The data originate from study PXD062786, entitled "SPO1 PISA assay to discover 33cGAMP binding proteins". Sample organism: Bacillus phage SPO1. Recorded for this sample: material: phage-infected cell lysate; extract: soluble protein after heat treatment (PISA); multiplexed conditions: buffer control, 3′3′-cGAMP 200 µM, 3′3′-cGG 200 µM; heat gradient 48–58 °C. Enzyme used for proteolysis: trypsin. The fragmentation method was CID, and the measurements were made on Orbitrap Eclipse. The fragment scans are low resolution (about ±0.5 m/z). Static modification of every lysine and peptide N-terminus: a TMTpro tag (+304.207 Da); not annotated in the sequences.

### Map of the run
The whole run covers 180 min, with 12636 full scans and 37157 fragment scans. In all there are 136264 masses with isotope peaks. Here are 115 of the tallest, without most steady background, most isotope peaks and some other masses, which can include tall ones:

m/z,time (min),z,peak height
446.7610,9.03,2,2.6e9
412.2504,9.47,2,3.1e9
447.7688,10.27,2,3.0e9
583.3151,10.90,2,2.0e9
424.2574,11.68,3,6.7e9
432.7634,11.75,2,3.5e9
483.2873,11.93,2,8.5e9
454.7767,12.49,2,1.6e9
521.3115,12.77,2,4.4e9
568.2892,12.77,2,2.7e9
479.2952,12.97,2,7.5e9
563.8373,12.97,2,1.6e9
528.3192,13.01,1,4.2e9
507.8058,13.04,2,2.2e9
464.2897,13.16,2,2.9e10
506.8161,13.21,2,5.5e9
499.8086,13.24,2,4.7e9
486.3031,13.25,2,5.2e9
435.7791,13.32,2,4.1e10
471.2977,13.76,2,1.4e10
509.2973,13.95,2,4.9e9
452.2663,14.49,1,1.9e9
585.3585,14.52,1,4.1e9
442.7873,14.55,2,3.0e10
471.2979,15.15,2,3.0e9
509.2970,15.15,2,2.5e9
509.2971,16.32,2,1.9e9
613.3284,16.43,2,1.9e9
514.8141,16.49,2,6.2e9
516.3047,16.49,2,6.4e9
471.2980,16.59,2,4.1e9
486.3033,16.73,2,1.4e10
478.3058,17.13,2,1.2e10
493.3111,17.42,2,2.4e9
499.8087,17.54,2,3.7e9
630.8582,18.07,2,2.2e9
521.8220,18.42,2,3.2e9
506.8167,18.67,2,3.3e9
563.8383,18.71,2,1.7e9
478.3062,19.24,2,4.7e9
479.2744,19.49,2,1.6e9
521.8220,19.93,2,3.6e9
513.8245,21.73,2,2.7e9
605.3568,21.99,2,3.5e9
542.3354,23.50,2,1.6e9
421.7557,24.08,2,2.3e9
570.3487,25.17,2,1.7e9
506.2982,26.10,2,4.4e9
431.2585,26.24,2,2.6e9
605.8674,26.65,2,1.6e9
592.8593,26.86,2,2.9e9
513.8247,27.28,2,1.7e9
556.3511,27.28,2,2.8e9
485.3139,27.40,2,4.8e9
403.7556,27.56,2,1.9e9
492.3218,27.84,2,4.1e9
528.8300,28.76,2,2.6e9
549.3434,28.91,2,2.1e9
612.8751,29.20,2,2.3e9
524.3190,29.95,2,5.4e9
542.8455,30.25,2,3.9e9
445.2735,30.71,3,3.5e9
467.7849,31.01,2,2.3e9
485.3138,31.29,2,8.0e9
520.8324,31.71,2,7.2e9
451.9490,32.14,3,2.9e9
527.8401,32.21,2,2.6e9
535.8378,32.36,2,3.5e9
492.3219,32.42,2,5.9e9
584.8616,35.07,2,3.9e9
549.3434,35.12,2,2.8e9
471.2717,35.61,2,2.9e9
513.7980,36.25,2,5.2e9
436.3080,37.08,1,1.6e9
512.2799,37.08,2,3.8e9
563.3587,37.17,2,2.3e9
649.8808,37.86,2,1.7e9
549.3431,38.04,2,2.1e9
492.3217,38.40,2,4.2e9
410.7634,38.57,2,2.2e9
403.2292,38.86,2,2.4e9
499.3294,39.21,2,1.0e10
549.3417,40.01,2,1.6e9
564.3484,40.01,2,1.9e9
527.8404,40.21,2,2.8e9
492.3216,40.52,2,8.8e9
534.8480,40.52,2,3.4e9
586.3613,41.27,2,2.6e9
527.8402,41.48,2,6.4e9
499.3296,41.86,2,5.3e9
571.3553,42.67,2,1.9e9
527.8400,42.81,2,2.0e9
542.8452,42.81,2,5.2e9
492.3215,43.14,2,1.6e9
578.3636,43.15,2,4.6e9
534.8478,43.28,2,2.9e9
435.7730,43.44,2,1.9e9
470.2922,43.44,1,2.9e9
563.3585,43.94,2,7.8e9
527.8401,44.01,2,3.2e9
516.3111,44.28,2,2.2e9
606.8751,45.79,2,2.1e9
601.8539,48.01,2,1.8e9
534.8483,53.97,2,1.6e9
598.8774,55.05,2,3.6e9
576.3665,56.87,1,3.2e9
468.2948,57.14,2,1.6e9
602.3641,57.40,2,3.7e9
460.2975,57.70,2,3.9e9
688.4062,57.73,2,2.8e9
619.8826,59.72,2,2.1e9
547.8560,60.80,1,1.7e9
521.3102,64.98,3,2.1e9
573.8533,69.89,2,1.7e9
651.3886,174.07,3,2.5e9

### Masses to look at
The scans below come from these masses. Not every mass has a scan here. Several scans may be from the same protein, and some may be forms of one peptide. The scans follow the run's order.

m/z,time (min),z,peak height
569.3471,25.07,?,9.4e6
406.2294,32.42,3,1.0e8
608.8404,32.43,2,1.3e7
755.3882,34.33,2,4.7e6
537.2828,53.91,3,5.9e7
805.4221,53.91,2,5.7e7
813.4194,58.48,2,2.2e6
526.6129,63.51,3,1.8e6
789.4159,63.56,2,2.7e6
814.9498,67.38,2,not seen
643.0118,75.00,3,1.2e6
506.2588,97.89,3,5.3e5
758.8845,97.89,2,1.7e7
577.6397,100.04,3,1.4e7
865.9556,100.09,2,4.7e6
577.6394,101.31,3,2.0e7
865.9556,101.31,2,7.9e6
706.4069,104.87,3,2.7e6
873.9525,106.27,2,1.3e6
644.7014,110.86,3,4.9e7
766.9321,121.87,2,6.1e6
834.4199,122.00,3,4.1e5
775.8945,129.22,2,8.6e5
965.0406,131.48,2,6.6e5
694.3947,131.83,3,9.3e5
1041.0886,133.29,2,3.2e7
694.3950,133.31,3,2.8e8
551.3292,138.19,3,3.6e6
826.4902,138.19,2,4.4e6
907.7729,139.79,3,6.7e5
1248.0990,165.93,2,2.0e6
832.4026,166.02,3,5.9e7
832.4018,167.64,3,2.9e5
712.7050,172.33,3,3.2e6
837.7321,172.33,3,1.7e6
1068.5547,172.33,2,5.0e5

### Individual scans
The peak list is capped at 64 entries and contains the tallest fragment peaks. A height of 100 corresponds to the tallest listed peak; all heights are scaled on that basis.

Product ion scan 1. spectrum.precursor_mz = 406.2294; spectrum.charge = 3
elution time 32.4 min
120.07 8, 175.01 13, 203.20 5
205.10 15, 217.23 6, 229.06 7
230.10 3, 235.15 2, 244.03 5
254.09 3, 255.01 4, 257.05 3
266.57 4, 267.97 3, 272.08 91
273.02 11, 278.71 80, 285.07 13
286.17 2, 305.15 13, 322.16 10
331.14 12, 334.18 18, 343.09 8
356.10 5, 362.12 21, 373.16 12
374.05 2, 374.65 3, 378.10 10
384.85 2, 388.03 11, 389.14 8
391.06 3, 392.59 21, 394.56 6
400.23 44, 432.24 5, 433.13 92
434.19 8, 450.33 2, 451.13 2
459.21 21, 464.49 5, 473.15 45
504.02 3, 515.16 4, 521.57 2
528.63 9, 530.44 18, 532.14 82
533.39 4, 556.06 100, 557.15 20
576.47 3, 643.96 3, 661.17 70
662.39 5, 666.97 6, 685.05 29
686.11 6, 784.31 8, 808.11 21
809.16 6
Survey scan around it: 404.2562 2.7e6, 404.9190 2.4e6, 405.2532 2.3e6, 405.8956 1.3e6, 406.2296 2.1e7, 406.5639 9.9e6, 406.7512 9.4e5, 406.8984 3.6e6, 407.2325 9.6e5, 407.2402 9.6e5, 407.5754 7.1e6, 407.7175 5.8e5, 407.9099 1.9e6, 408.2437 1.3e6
Sequences that fit: {"QVEFHPR": "99%"}
Identified fragments:
ion	m/z
imm F	120.07
y1	175.01
y3 2+	205.10
y2	272.08
y4 2+	278.71
b3 2+	331.14
y5-H2O 2+	334.18
y5 2+	343.09
y3-H2O	391.06
y6 2+	392.59
precursor-H2O 3+	400.23
b1	433.13
b1 M+1	434.19
b5 2+	473.15
b2-NH3	515.16
b6 2+	521.57
b2	532.14
y4	556.06
y4 M+1	557.15
b3	661.17
y5	685.05
y5 M+1	686.11
y6	784.31
b4	808.11
b4 M+1	809.16

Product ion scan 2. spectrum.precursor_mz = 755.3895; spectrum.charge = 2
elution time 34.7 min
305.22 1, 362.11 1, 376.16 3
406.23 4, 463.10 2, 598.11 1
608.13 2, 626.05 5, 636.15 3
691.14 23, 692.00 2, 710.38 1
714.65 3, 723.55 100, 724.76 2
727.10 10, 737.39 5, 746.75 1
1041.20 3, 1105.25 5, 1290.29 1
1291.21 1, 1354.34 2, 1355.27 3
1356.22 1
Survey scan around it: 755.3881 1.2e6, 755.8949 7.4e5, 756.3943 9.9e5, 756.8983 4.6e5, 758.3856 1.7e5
Sequences that fit: no reliable match

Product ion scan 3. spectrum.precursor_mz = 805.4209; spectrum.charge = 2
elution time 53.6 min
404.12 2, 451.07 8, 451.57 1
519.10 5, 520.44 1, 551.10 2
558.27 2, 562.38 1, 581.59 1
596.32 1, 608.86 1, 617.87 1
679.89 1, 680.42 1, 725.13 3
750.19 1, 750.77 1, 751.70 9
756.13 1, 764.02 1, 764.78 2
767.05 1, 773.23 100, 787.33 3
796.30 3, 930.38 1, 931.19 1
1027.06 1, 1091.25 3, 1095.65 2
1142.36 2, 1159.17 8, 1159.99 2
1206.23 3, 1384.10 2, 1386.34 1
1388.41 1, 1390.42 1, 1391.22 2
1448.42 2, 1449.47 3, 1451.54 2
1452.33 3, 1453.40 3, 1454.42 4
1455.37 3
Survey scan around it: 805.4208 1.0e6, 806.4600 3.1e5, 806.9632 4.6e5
Sequences that fit: {"VDM[Oxidation]TYNDK": "90%"}
Identified fragments:
ion	m/z
b1	404.12
y1	451.07
b2	519.10
precursor-H2O 2+	796.30
y6	1091.25
b7	1159.17
b7 M+1	1159.99
y7	1206.23

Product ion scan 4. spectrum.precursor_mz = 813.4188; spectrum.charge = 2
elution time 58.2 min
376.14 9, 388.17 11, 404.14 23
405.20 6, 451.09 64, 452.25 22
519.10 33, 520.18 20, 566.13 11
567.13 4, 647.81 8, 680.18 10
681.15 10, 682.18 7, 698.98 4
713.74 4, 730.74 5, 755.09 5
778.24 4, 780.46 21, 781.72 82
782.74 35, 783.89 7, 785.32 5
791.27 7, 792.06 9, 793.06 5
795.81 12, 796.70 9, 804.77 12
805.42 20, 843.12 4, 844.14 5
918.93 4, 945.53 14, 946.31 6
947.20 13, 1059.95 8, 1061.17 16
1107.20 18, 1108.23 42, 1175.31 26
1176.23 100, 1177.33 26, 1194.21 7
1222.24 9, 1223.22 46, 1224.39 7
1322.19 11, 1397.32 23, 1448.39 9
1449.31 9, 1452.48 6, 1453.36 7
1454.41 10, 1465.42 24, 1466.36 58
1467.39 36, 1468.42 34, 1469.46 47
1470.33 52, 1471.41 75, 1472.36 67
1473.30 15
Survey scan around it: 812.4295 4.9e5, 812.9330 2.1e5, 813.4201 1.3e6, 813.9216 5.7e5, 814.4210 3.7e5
Sequences that fit: {"VDM[Dioxidation]TYNDK": "40%"}
Identified fragments:
ion	m/z
a1	376.14
b1	404.14
b1 M+1	405.20
y1	451.09
y1 M+1	452.25
b2	519.10
y2	566.13
y2 M+1	567.13
y3	680.18
b3	682.18
b5	946.31
b7	1175.31
y7	1222.24

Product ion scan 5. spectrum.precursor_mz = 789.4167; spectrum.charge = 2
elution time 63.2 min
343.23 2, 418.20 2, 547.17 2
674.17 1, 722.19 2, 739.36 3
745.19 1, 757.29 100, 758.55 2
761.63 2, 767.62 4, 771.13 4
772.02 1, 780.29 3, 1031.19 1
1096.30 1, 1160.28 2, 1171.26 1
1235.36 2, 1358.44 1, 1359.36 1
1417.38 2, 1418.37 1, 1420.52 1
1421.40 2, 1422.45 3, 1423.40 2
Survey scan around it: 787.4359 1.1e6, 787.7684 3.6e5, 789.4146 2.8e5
Sequences that fit: {"IEQM[Oxidation]LGNEPAR": "90%"}
Identified fragments:
ion	m/z
y3	343.23
b1	418.20
b2	547.17
y7-NH3	739.36
precursor-H2O 2+	780.29
b8	1235.36

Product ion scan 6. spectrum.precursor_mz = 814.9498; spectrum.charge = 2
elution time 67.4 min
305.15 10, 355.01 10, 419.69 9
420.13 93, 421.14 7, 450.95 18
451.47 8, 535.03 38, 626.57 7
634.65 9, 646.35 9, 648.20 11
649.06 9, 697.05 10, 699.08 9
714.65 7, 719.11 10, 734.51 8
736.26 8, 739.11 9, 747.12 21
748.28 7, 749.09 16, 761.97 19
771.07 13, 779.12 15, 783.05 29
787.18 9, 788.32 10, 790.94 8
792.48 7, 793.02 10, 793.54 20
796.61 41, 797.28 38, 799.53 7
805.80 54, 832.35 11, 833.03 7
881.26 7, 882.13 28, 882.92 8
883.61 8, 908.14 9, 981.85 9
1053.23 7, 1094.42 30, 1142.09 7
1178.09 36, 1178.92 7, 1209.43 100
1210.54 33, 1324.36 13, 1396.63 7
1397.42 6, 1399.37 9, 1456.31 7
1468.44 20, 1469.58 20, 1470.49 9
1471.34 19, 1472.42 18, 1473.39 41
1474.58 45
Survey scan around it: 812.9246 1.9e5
Sequences that fit: {"DDLVSTNEK": "80%"}
Identified fragments:
ion	m/z
b1	420.13
b1 M+1	421.14
y1	450.95
b2	535.03
b3	648.20
b4	747.12
b4 M+1	748.28
precursor-H2O 2+	805.80
y5	882.13
y7	1094.42
b8	1178.09
b8 M+1	1178.92
y8	1209.43
y8 M+1	1210.54

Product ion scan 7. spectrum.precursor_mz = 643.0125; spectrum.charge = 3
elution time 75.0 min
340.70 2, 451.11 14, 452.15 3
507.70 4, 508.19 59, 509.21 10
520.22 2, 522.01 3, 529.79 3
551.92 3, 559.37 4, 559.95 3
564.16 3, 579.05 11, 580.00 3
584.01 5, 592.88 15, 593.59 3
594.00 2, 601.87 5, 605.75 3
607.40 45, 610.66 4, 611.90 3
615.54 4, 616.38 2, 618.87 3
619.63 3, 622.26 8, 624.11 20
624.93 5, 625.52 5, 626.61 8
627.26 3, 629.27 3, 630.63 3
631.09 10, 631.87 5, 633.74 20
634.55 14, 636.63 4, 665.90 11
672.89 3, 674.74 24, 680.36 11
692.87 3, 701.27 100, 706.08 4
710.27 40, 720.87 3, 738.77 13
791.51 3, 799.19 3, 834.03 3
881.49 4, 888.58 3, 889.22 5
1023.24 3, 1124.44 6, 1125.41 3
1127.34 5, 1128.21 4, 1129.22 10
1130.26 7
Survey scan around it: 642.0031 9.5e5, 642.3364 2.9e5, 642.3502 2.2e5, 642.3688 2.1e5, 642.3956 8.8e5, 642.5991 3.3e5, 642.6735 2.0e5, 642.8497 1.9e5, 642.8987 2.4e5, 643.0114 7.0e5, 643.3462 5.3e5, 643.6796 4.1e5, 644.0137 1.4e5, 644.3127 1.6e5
Sequences that fit: {"IDVDENQETAGK": "90%"}
Identified fragments:
ion	m/z
y1	451.11
y1 M+1	452.15
y2	508.19
y2 M+1	509.21
y3	579.05
y3 M+1	580.00
b8 2+	624.11
b9-H2O 2+	665.90
b9 2+	674.74
y4	680.36
b10-H2O 2+	701.27
b10 2+	710.27
b11 2+	738.77

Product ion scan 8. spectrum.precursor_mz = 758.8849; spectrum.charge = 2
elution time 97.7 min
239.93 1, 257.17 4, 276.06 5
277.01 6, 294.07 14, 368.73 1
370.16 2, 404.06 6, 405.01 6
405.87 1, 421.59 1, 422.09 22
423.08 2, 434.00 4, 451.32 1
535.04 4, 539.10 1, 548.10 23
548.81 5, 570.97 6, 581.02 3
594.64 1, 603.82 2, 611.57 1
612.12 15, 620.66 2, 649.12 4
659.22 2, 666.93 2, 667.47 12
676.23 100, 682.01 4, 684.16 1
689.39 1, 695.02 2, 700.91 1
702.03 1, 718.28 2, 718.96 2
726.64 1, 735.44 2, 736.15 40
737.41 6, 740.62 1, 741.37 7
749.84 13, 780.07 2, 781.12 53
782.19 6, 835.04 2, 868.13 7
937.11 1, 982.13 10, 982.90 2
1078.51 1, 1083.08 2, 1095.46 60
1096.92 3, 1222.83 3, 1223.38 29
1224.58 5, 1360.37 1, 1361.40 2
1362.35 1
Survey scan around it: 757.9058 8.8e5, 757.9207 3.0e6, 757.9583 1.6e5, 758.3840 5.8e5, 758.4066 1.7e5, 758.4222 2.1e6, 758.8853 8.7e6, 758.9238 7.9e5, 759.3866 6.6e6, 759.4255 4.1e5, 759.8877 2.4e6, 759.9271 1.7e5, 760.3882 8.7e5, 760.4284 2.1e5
Sequences that fit: {"EM[Oxidation]TVSNIQQF": "99%"}
Identified fragments:
ion	m/z
y2-H2O	276.06
y2-NH3	277.01
y2	294.07
y3-H2O	404.06
y3	422.09
y3 M+1	423.08
b1	434.00
y4	535.04
b2	581.02
y5	649.12
b3	682.01
y6-H2O	718.28
y6	736.15
precursor-H2O 2+	749.84
b4	781.12
b4 M+1	782.19
y7	835.04
b5	868.13
b6	982.13
b7	1095.46
b8	1223.38

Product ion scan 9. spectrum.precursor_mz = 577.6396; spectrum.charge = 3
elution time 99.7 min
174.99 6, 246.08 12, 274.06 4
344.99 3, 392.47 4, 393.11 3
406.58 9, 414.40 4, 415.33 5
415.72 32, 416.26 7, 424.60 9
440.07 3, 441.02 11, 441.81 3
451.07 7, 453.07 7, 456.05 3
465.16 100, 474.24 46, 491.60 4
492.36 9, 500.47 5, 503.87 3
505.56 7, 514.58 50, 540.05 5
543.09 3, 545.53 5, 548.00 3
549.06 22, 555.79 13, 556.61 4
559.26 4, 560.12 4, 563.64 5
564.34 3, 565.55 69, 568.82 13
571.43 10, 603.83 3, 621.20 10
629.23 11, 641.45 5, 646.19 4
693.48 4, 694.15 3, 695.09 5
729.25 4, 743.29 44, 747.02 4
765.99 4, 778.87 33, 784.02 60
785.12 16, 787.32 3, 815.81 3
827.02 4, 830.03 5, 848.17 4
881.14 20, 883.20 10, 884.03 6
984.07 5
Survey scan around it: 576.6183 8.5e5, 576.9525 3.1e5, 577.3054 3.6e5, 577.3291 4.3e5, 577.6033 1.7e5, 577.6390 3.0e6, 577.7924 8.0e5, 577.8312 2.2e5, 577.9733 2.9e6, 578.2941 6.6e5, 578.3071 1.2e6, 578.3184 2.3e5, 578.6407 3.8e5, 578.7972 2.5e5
Sequences that fit: {"AAGAATTVYM[Oxidation]EVAR": "99%"}
Identified fragments:
ion	m/z
y1	174.99
y2	246.08
b7-H2O 2+	415.72
b7 2+	424.60
b8-H2O 2+	465.16
y4 or b8 2+	474.24
b9 2+	555.79
y5	621.20
b10 2+	629.23
b5	646.19
b12 2+	743.29
b13 2+	778.87
y6	784.02
y6 M+1	785.12
y7	883.20
y7 M+1	884.03

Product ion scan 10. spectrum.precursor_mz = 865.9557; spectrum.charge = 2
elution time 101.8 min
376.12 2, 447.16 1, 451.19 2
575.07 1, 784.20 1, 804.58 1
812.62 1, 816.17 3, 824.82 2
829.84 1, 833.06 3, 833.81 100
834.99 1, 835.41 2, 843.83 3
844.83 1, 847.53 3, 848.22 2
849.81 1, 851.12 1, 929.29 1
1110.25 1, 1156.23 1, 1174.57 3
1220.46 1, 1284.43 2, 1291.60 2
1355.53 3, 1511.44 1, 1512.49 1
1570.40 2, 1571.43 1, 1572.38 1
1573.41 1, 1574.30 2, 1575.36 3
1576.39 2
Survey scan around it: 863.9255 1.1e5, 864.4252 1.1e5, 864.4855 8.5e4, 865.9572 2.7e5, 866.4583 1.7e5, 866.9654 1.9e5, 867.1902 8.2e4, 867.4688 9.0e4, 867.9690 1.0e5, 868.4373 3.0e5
Sequences that fit: {"AAGAATTVYM[Oxidation]EVAR": "90%"}
Identified fragments:
ion	m/z
b1	376.12
y6	784.20
y13	1355.53

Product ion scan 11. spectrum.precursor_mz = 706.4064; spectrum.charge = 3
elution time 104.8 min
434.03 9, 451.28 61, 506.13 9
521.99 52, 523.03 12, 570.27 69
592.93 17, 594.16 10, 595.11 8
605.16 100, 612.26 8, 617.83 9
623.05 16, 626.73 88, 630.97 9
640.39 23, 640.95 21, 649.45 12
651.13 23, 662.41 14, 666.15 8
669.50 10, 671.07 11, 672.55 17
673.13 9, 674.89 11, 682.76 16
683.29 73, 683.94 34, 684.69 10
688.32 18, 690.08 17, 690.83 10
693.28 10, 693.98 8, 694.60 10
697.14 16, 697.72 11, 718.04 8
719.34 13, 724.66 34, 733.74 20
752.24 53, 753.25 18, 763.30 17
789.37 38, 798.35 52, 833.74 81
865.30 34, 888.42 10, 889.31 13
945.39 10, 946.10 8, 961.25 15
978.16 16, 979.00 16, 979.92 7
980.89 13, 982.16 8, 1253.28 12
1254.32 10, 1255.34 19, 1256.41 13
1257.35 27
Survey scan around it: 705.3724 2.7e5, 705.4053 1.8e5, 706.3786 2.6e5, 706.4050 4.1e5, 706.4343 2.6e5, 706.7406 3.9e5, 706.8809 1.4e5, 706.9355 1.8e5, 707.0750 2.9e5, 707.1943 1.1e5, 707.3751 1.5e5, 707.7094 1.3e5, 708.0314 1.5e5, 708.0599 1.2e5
Sequences that fit: {"EIPETHQLITEAK": "99%"}
Identified fragments:
ion	m/z
b1	434.03
y1	451.28
b6 2+	506.13
y2	521.99
y2 M+1	523.03
b7 2+	570.27
b8-H2O 2+	617.83
b8 2+	626.73
y3	651.13
y9 2+	673.13
b9 2+	683.29
b10 2+	733.74
y4	752.24
y4 M+1	753.25
b11-H2O 2+	789.37
b11 2+	798.35
b12 2+	833.74
y5	865.30

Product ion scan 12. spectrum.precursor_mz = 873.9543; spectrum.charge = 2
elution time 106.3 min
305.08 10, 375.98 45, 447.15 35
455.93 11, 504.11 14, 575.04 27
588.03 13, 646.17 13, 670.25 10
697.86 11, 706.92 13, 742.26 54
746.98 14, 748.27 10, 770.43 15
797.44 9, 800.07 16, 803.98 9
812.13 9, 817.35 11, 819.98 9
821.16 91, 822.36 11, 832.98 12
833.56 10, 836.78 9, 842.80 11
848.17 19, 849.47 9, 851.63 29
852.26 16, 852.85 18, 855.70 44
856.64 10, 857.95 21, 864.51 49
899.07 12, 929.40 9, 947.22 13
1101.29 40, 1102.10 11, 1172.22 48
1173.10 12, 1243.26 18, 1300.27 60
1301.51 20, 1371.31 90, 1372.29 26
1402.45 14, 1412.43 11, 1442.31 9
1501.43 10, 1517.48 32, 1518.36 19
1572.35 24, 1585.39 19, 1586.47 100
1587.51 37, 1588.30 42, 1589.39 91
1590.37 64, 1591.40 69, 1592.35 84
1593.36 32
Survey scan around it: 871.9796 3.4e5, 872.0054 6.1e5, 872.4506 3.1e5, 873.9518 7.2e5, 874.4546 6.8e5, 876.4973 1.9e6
Relative to scan 9, this peptide measures about 16.00 Da heavier. Recurring here: scan 9's b5. Moved by the same mass: that scan's y6 to 800.07, y7 to 899.07.
Sequences that fit: {"AAGAATTVYM[Dioxidation]EVAR": "85%"}
Identified fragments:
ion	m/z
b1	375.98
b2	447.15
y4-H2O	455.93
b3	504.11
b4	575.04
b5	646.17
b6	746.98
y6	800.07
b7	848.17
precursor-H2O 2+	864.51
y7	899.07
b8	947.22
y9	1101.29
y9 M+1	1102.10
y10	1172.22
y10 M+1	1173.10
y11	1243.26
y12	1300.27
y13	1371.31
y13 M+1	1372.29
b11	1402.45
b12	1501.43
b13	1572.35

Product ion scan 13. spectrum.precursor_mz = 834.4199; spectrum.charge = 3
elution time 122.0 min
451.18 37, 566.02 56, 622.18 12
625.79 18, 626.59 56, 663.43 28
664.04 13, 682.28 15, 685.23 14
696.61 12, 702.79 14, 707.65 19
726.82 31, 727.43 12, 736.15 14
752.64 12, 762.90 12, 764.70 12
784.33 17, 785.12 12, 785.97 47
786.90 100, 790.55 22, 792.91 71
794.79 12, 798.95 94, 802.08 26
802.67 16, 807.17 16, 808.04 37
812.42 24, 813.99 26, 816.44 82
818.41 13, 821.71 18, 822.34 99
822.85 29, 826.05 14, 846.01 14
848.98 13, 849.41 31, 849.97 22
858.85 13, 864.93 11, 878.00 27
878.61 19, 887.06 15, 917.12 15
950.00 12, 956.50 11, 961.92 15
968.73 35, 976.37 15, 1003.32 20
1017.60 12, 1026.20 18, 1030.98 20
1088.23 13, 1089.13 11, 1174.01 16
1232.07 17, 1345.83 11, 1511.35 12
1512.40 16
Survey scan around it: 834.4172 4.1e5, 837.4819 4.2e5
Sequences that fit: unidentified

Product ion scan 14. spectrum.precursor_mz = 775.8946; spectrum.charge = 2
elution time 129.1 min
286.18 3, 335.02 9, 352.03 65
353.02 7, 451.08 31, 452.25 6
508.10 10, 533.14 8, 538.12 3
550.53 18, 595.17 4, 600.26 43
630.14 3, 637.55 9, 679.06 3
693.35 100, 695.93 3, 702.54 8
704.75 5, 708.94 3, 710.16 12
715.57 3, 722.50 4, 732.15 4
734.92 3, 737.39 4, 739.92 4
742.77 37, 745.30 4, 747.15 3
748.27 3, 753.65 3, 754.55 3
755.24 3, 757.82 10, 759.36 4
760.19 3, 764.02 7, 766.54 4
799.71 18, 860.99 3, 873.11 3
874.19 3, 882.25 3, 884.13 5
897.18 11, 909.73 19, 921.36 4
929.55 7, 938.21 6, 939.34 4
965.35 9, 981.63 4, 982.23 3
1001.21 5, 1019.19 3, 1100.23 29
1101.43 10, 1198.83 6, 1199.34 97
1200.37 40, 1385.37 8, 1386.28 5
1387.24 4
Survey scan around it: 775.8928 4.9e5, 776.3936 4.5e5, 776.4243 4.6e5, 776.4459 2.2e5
Sequences that fit: {"DLPNEQVVWM[Oxidation]": "99%"}
Identified fragments:
ion	m/z
y2-NH3	335.02
y2	352.03
y2 M+1	353.02
y3	451.08
y3 M+1	452.25
b2	533.14
b3	630.14
b5	873.11
y7	921.36
b7	1100.23
b7 M+1	1101.43
b8	1199.34
b8 M+1	1200.37
b9	1385.37
b9 M+1	1386.28

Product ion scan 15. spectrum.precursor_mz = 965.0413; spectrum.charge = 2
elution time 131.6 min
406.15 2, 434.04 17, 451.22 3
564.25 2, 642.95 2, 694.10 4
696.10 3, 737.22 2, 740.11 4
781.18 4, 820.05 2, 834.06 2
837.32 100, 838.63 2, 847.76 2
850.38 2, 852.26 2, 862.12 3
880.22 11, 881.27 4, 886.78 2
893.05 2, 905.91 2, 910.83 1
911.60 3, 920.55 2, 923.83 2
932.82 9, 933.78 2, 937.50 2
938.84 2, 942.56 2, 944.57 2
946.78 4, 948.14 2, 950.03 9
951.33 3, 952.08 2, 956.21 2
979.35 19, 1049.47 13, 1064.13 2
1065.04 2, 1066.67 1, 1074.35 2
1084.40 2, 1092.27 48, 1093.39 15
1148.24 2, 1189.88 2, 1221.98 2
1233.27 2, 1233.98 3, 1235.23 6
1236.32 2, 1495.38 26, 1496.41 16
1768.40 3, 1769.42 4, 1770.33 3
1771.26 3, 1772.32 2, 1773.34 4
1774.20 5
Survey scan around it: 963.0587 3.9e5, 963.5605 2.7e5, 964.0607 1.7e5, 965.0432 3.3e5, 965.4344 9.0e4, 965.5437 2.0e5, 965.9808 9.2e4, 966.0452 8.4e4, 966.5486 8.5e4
Sequences that fit: {"EPYSVVIPPPNVTGR": "99%"}
Identified fragments:
ion	m/z
a1	406.15
b1	434.04
b3	694.10
y7	740.11
b4	781.18
y8	837.32
a5	852.26
b5-H2O	862.12
b5	880.22
b5 M+1	881.27
a6	951.33
b6	979.35
y10	1049.47
b7-H2O	1074.35
b7	1092.27
b7 M+1	1093.39
y14	1495.38
y14 M+1	1496.41

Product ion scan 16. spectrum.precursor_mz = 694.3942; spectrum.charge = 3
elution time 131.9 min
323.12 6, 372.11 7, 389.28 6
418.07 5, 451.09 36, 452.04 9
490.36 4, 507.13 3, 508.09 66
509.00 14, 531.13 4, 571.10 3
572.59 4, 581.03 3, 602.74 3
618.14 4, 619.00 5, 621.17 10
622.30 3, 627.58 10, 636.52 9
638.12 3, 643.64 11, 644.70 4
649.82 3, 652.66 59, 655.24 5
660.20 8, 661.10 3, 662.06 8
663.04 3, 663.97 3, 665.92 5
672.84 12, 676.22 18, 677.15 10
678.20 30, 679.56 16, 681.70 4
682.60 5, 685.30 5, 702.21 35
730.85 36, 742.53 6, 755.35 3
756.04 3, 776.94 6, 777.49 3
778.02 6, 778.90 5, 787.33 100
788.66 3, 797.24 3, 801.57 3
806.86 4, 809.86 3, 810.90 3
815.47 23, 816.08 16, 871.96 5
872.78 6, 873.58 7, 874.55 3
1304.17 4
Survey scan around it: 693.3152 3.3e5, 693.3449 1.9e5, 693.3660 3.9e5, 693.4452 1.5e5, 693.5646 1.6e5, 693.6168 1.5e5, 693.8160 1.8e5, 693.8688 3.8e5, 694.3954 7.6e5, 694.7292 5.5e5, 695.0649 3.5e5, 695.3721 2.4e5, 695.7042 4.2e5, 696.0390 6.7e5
Sequences that fit: {"IIEDDGGSNVVGLGK": "99%"}
Identified fragments:
ion	m/z
b1	418.07
y1	451.09
y1 M+1	452.04
y2	508.09
y2 M+1	509.00
b2	531.13
y3	621.17
y3 M+1	622.30
b10-H2O 2+	643.64
b10 2+	652.66
b3	660.20
b3 M+1	661.10
y4	678.20
b11 2+	702.21
b12 2+	730.85
b13 2+	787.33
b14 2+	816.08

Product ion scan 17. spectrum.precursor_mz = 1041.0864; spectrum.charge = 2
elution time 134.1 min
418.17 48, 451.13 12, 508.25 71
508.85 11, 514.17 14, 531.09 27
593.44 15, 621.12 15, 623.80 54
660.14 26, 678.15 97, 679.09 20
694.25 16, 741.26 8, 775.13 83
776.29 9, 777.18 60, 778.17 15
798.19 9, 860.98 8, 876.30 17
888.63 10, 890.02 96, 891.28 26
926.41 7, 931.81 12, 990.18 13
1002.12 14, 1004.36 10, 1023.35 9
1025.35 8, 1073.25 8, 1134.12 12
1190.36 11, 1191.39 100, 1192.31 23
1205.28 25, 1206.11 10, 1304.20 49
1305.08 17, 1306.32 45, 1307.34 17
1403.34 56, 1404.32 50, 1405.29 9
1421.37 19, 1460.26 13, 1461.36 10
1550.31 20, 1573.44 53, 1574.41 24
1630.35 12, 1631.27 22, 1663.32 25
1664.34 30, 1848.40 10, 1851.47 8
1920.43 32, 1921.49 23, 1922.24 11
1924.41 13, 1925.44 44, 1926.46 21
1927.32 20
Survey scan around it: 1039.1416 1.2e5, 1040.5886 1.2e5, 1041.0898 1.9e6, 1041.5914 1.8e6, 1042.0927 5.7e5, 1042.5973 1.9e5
The same neutral mass as scan 16, at another charge, but 2 min later. The peaks in common include scan 16's b1, b2, b3, y1, y2, y3 and y4.
Sequences that fit: {"IIEDDGGSNVVGLGK": "99%"}
Identified fragments:
ion	m/z
b1	418.17
y1	451.13
y2	508.25
b2	531.09
y3	621.12
b3	660.14
y4	678.15
y4 M+1	679.09
b4	775.13
b4 M+1	776.29
y5	777.18
y5 M+1	778.17
y6	876.30
b5	890.02
y7	990.18
b7	1004.36
b8-H2O	1073.25
y10	1191.39
y10 M+1	1192.31
b9	1205.28
b9 M+1	1206.11
b10	1304.20
b10 M+1	1305.08
y11	1306.32
y11 M+1	1307.34
b11	1403.34
b11 M+1	1404.32
y12	1421.37
b12	1460.26
b12 M+1	1461.36
y13	1550.31
b13	1573.44
b13 M+1	1574.41

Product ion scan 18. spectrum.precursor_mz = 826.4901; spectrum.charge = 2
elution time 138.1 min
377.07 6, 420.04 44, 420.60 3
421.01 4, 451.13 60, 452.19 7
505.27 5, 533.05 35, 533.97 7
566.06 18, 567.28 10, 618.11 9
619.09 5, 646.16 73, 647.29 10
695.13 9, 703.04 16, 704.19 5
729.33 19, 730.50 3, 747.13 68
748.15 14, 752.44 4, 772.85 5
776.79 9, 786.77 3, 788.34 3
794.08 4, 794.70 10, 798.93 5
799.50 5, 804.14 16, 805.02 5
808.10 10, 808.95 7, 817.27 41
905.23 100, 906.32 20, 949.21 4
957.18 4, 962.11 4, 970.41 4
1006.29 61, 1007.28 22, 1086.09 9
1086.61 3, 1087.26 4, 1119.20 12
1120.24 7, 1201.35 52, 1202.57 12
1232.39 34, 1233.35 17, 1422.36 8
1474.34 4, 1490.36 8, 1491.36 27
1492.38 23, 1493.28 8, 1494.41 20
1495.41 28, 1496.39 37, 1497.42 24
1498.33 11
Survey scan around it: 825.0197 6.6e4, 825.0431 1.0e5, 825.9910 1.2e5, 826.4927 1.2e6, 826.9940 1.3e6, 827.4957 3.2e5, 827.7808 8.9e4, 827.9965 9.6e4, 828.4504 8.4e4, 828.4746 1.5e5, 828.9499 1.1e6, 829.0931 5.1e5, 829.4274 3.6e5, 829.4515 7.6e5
Sequences that fit: {"DLITPLEDK": "99%"}
Identified fragments:
ion	m/z
b1	420.04
y1	451.13
y1 M+1	452.19
b2	533.05
b2 M+1	533.97
y2	566.06
a3	618.11
b3	646.16
b3 M+1	647.29
y3	695.13
b4	747.13
b4 M+1	748.15
y4	808.10
precursor-H2O 2+	817.27
y5	905.23
y5 M+1	906.32
b6	957.18
y6	1006.29
y6 M+1	1007.28
b8	1201.35
y8	1232.39
y8 M+1	1233.35

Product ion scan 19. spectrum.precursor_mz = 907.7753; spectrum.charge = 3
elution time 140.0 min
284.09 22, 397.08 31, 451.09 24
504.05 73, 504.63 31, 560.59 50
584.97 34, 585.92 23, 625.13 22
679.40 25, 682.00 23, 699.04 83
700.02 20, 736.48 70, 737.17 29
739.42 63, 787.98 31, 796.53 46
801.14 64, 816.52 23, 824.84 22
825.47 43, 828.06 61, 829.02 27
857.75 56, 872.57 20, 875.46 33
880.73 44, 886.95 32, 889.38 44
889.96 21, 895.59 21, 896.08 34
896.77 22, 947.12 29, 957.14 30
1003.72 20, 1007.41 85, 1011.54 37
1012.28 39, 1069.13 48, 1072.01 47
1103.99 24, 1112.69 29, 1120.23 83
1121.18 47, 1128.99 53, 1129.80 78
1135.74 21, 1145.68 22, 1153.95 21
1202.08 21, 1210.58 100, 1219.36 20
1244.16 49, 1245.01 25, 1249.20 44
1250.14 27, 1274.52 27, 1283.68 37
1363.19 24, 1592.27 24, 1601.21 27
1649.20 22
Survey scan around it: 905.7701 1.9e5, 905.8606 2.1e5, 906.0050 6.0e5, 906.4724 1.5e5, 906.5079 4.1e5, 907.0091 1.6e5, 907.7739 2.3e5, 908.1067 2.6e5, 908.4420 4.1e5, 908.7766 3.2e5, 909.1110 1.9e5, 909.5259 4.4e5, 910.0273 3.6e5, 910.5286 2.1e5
Sequences that fit: {"TM[Oxidation]LNNIIENNDGPFENSTIQH": "99%"}
Identified fragments:
ion	m/z
y2 or y5-H2O 2+	284.09
y3	397.08
y5	584.97
b8 2+	625.13
y12 2+	679.40
y6-NH3 or b9 2+	682.00
y6	699.04
y6 M+1	700.02
y13 2+	736.48
b10 2+	739.42
b11 2+	796.53
y14 2+	801.14
b12 2+	825.47
y7	828.06
y7 M+1	829.02
y15 2+	857.75
b14 2+	947.12
y8-H2O	957.14
b6	1007.41
b15 2+	1012.28
b16 2+	1069.13
b17 2+	1112.69
b7	1120.23
b7 M+1	1121.18
b18-H2O 2+	1153.95
b19-H2O 2+	1210.58
b19 2+	1219.36
y11	1244.16
y11 M+1	1245.01
b8	1249.20
b8 M+1	1250.14
b20-H2O 2+	1274.52
b20 2+	1283.68
y14	1601.21

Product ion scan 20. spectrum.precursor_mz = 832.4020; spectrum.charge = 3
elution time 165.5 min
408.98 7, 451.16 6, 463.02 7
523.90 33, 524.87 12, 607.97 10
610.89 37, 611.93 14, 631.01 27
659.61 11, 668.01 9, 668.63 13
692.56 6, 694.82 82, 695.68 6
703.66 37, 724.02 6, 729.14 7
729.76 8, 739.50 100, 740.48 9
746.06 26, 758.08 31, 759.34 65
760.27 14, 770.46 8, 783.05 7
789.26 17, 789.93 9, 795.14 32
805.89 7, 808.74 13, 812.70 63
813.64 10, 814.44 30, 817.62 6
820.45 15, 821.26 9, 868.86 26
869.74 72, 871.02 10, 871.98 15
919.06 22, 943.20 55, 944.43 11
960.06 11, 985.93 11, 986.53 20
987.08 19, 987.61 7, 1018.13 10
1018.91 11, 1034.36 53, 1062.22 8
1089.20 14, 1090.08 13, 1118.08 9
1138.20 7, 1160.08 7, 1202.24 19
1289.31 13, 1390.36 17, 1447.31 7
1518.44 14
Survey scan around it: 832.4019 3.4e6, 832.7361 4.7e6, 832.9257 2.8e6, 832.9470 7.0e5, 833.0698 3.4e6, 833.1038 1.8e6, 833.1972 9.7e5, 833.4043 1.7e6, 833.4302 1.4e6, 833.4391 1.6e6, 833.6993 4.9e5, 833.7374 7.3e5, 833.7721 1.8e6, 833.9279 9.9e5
Sequences that fit: {"TTTPEEVGDTAAFLFSDM[Oxidation]SR": "90%"}
Identified fragments:
ion	m/z
y3	408.98
y4	523.90
y4 M+1	524.87
b3	607.97
y5	610.89
y5 M+1	611.93
y11 2+	631.01
b10 2+	668.63
b11-H2O 2+	694.82
b11 2+	703.66
b12 2+	739.50
y6	758.08
b13 2+	812.70
b14 2+	869.74
y7	871.02
b15 2+	943.20
b16 2+	986.53
y8	1018.13
b7	1062.22
y9	1089.20
y10	1160.08

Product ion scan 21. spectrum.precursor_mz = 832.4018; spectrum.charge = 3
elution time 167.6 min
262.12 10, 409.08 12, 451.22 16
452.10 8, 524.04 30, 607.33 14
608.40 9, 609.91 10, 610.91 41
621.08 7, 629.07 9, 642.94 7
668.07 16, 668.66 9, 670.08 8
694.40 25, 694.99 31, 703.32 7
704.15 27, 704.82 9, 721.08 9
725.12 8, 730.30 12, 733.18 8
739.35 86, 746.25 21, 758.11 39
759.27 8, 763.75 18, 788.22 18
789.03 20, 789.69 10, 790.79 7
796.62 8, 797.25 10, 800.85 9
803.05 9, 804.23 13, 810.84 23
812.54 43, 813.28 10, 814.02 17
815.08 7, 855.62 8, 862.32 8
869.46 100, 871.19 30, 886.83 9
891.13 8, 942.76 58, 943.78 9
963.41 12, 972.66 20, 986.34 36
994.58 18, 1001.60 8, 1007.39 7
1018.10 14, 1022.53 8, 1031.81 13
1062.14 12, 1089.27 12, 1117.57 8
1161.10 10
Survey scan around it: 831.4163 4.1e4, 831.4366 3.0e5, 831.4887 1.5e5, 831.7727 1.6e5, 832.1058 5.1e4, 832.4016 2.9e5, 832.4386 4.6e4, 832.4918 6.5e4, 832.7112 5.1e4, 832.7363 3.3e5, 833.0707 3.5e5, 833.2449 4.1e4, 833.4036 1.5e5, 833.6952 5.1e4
Same precursor as scan 20, but 2 min later. The peaks in common include scan 20's b15 2+, b16 2+, y3, y4, y5, y6, y7 and y9.
Sequences that fit: {"TTTPEEVGDTAAFLFSDM[Oxidation]SR": "99%"}
Identified fragments:
ion	m/z
y2	262.12
y3	409.08
y4	524.04
y5	610.91
b10 2+	668.07
b11-H2O 2+	694.99
b11 2+	704.15
b12-H2O 2+	730.30
b12 2+	739.35
y6	758.11
y6 M+1	759.27
b13 2+	812.54
b14 2+	869.46
y7	871.19
y16-H2O 2+	886.83
b15 2+	942.76
b6	963.41
b16 2+	986.34
y9	1089.27
b18 2+	1117.57
b19 2+	1161.10

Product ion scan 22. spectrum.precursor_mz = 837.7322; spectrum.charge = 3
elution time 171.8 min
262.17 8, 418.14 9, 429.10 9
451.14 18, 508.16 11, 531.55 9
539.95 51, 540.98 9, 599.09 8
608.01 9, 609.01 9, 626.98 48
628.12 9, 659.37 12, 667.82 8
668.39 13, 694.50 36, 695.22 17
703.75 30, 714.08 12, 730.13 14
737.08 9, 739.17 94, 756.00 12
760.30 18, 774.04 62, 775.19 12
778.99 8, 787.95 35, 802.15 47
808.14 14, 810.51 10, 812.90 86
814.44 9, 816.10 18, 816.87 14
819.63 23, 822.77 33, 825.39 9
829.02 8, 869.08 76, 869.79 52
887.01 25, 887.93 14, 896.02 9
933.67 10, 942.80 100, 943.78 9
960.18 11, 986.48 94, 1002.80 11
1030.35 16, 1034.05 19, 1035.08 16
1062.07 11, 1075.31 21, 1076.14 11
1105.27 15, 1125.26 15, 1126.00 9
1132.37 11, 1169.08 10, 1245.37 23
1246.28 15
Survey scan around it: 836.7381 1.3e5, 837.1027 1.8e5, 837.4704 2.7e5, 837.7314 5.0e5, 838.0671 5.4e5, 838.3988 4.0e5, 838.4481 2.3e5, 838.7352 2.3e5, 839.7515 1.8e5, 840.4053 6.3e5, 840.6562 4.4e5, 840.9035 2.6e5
Relative to scan 20, this peptide measures about 15.99 Da heavier. Recurring here: scan 20's b3, b10 2+, b11 2+, b12 2+, b13 2+, b15 2+ and b16 2+. Shifted by that mass: that scan's y4 to 539.95, y5 to 626.98, y6 to 774.04, y9 to 1105.27.
Sequences that fit: {"TTTPEEVGDTAAFLFSDM[Dioxidation]SR": "85%"}
Identified fragments:
ion	m/z
y4	539.95
y4 M+1	540.98
b3	608.01
y5-H2O	609.01
y5	626.98
y5 M+1	628.12
b10 2+	668.39
b11 2+	703.75
b12-H2O 2+	730.13
b12 2+	739.17
y6	774.04
y6 M+1	775.19
b13 2+	812.90
b14 2+	869.08
b15 2+	942.80
b16 2+	986.48
y18 2+	1002.80
y9	1105.27
b18 2+	1125.26
b19 2+	1169.08

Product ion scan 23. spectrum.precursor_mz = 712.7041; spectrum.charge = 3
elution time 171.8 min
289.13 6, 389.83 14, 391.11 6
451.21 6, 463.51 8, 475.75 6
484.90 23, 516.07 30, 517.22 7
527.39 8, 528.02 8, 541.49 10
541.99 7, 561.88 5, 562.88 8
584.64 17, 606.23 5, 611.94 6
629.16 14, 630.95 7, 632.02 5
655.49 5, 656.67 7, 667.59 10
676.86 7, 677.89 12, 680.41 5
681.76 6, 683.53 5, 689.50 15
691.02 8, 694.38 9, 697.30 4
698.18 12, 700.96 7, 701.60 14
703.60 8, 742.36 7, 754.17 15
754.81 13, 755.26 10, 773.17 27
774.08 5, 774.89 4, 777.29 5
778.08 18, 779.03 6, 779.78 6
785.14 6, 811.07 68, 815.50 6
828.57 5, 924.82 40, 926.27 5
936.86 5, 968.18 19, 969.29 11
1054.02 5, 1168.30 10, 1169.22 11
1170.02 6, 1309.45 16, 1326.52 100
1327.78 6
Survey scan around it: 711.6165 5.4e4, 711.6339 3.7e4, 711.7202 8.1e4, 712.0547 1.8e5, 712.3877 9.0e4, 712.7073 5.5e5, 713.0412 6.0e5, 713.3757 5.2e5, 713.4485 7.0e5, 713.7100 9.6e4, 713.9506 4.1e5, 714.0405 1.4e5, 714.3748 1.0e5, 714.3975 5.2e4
Sequences that fit: {"DPNFFENPEILNINR": "99%"}
Identified fragments:
ion	m/z
y8 2+	484.90
y4	516.07
y9 2+	541.49
b7 2+	584.64
y10 2+	606.23
y5	629.16
b9 2+	698.18
y6	742.36
b10 2+	754.17
b4	778.08
b4 M+1	779.03
b11 2+	811.07
b13 2+	924.82
b7	1168.30

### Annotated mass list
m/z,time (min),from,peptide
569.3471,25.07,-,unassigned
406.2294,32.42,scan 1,QVEFHPR
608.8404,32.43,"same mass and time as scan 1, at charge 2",QVEFHPR
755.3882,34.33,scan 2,unassigned
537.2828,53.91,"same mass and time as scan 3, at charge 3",VDM[Oxidation]TYNDK
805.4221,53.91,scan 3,VDM[Oxidation]TYNDK
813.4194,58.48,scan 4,VDM[Dioxidation]TYNDK (only a guess)
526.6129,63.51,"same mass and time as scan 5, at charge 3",IEQM[Oxidation]LGNEPAR
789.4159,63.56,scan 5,IEQM[Oxidation]LGNEPAR
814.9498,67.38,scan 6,DDLVSTNEK (uncertain)
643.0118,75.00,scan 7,IDVDENQETAGK
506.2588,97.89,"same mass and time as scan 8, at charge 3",EM[Oxidation]TVSNIQQF
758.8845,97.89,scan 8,EM[Oxidation]TVSNIQQF
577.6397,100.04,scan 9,AAGAATTVYM[Oxidation]EVAR
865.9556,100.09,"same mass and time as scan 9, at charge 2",AAGAATTVYM[Oxidation]EVAR
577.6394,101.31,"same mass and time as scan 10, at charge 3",AAGAATTVYM[Oxidation]EVAR
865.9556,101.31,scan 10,AAGAATTVYM[Oxidation]EVAR
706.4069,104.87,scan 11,EIPETHQLITEAK
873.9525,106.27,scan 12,AAGAATTVYM[Dioxidation]EVAR
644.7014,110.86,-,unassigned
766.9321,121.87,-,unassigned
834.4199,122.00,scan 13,unassigned
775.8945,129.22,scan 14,DLPNEQVVWM[Oxidation]
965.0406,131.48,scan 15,EPYSVVIPPPNVTGR
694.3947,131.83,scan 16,IIEDDGGSNVVGLGK
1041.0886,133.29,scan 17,IIEDDGGSNVVGLGK
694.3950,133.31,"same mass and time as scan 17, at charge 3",IIEDDGGSNVVGLGK
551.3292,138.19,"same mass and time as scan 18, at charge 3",DLITPLEDK
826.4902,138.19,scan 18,DLITPLEDK
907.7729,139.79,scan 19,TM[Oxidation]LNNIIENNDGPFENSTIQH
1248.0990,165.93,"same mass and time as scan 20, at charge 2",TTTPEEVGDTAAFLFSDM[Oxidation]SR
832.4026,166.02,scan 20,TTTPEEVGDTAAFLFSDM[Oxidation]SR
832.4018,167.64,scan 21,TTTPEEVGDTAAFLFSDM[Oxidation]SR
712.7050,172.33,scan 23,DPNFFENPEILNINR
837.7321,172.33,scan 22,TTTPEEVGDTAAFLFSDM[Dioxidation]SR
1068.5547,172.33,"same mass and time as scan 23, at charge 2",DPNFFENPEILNINR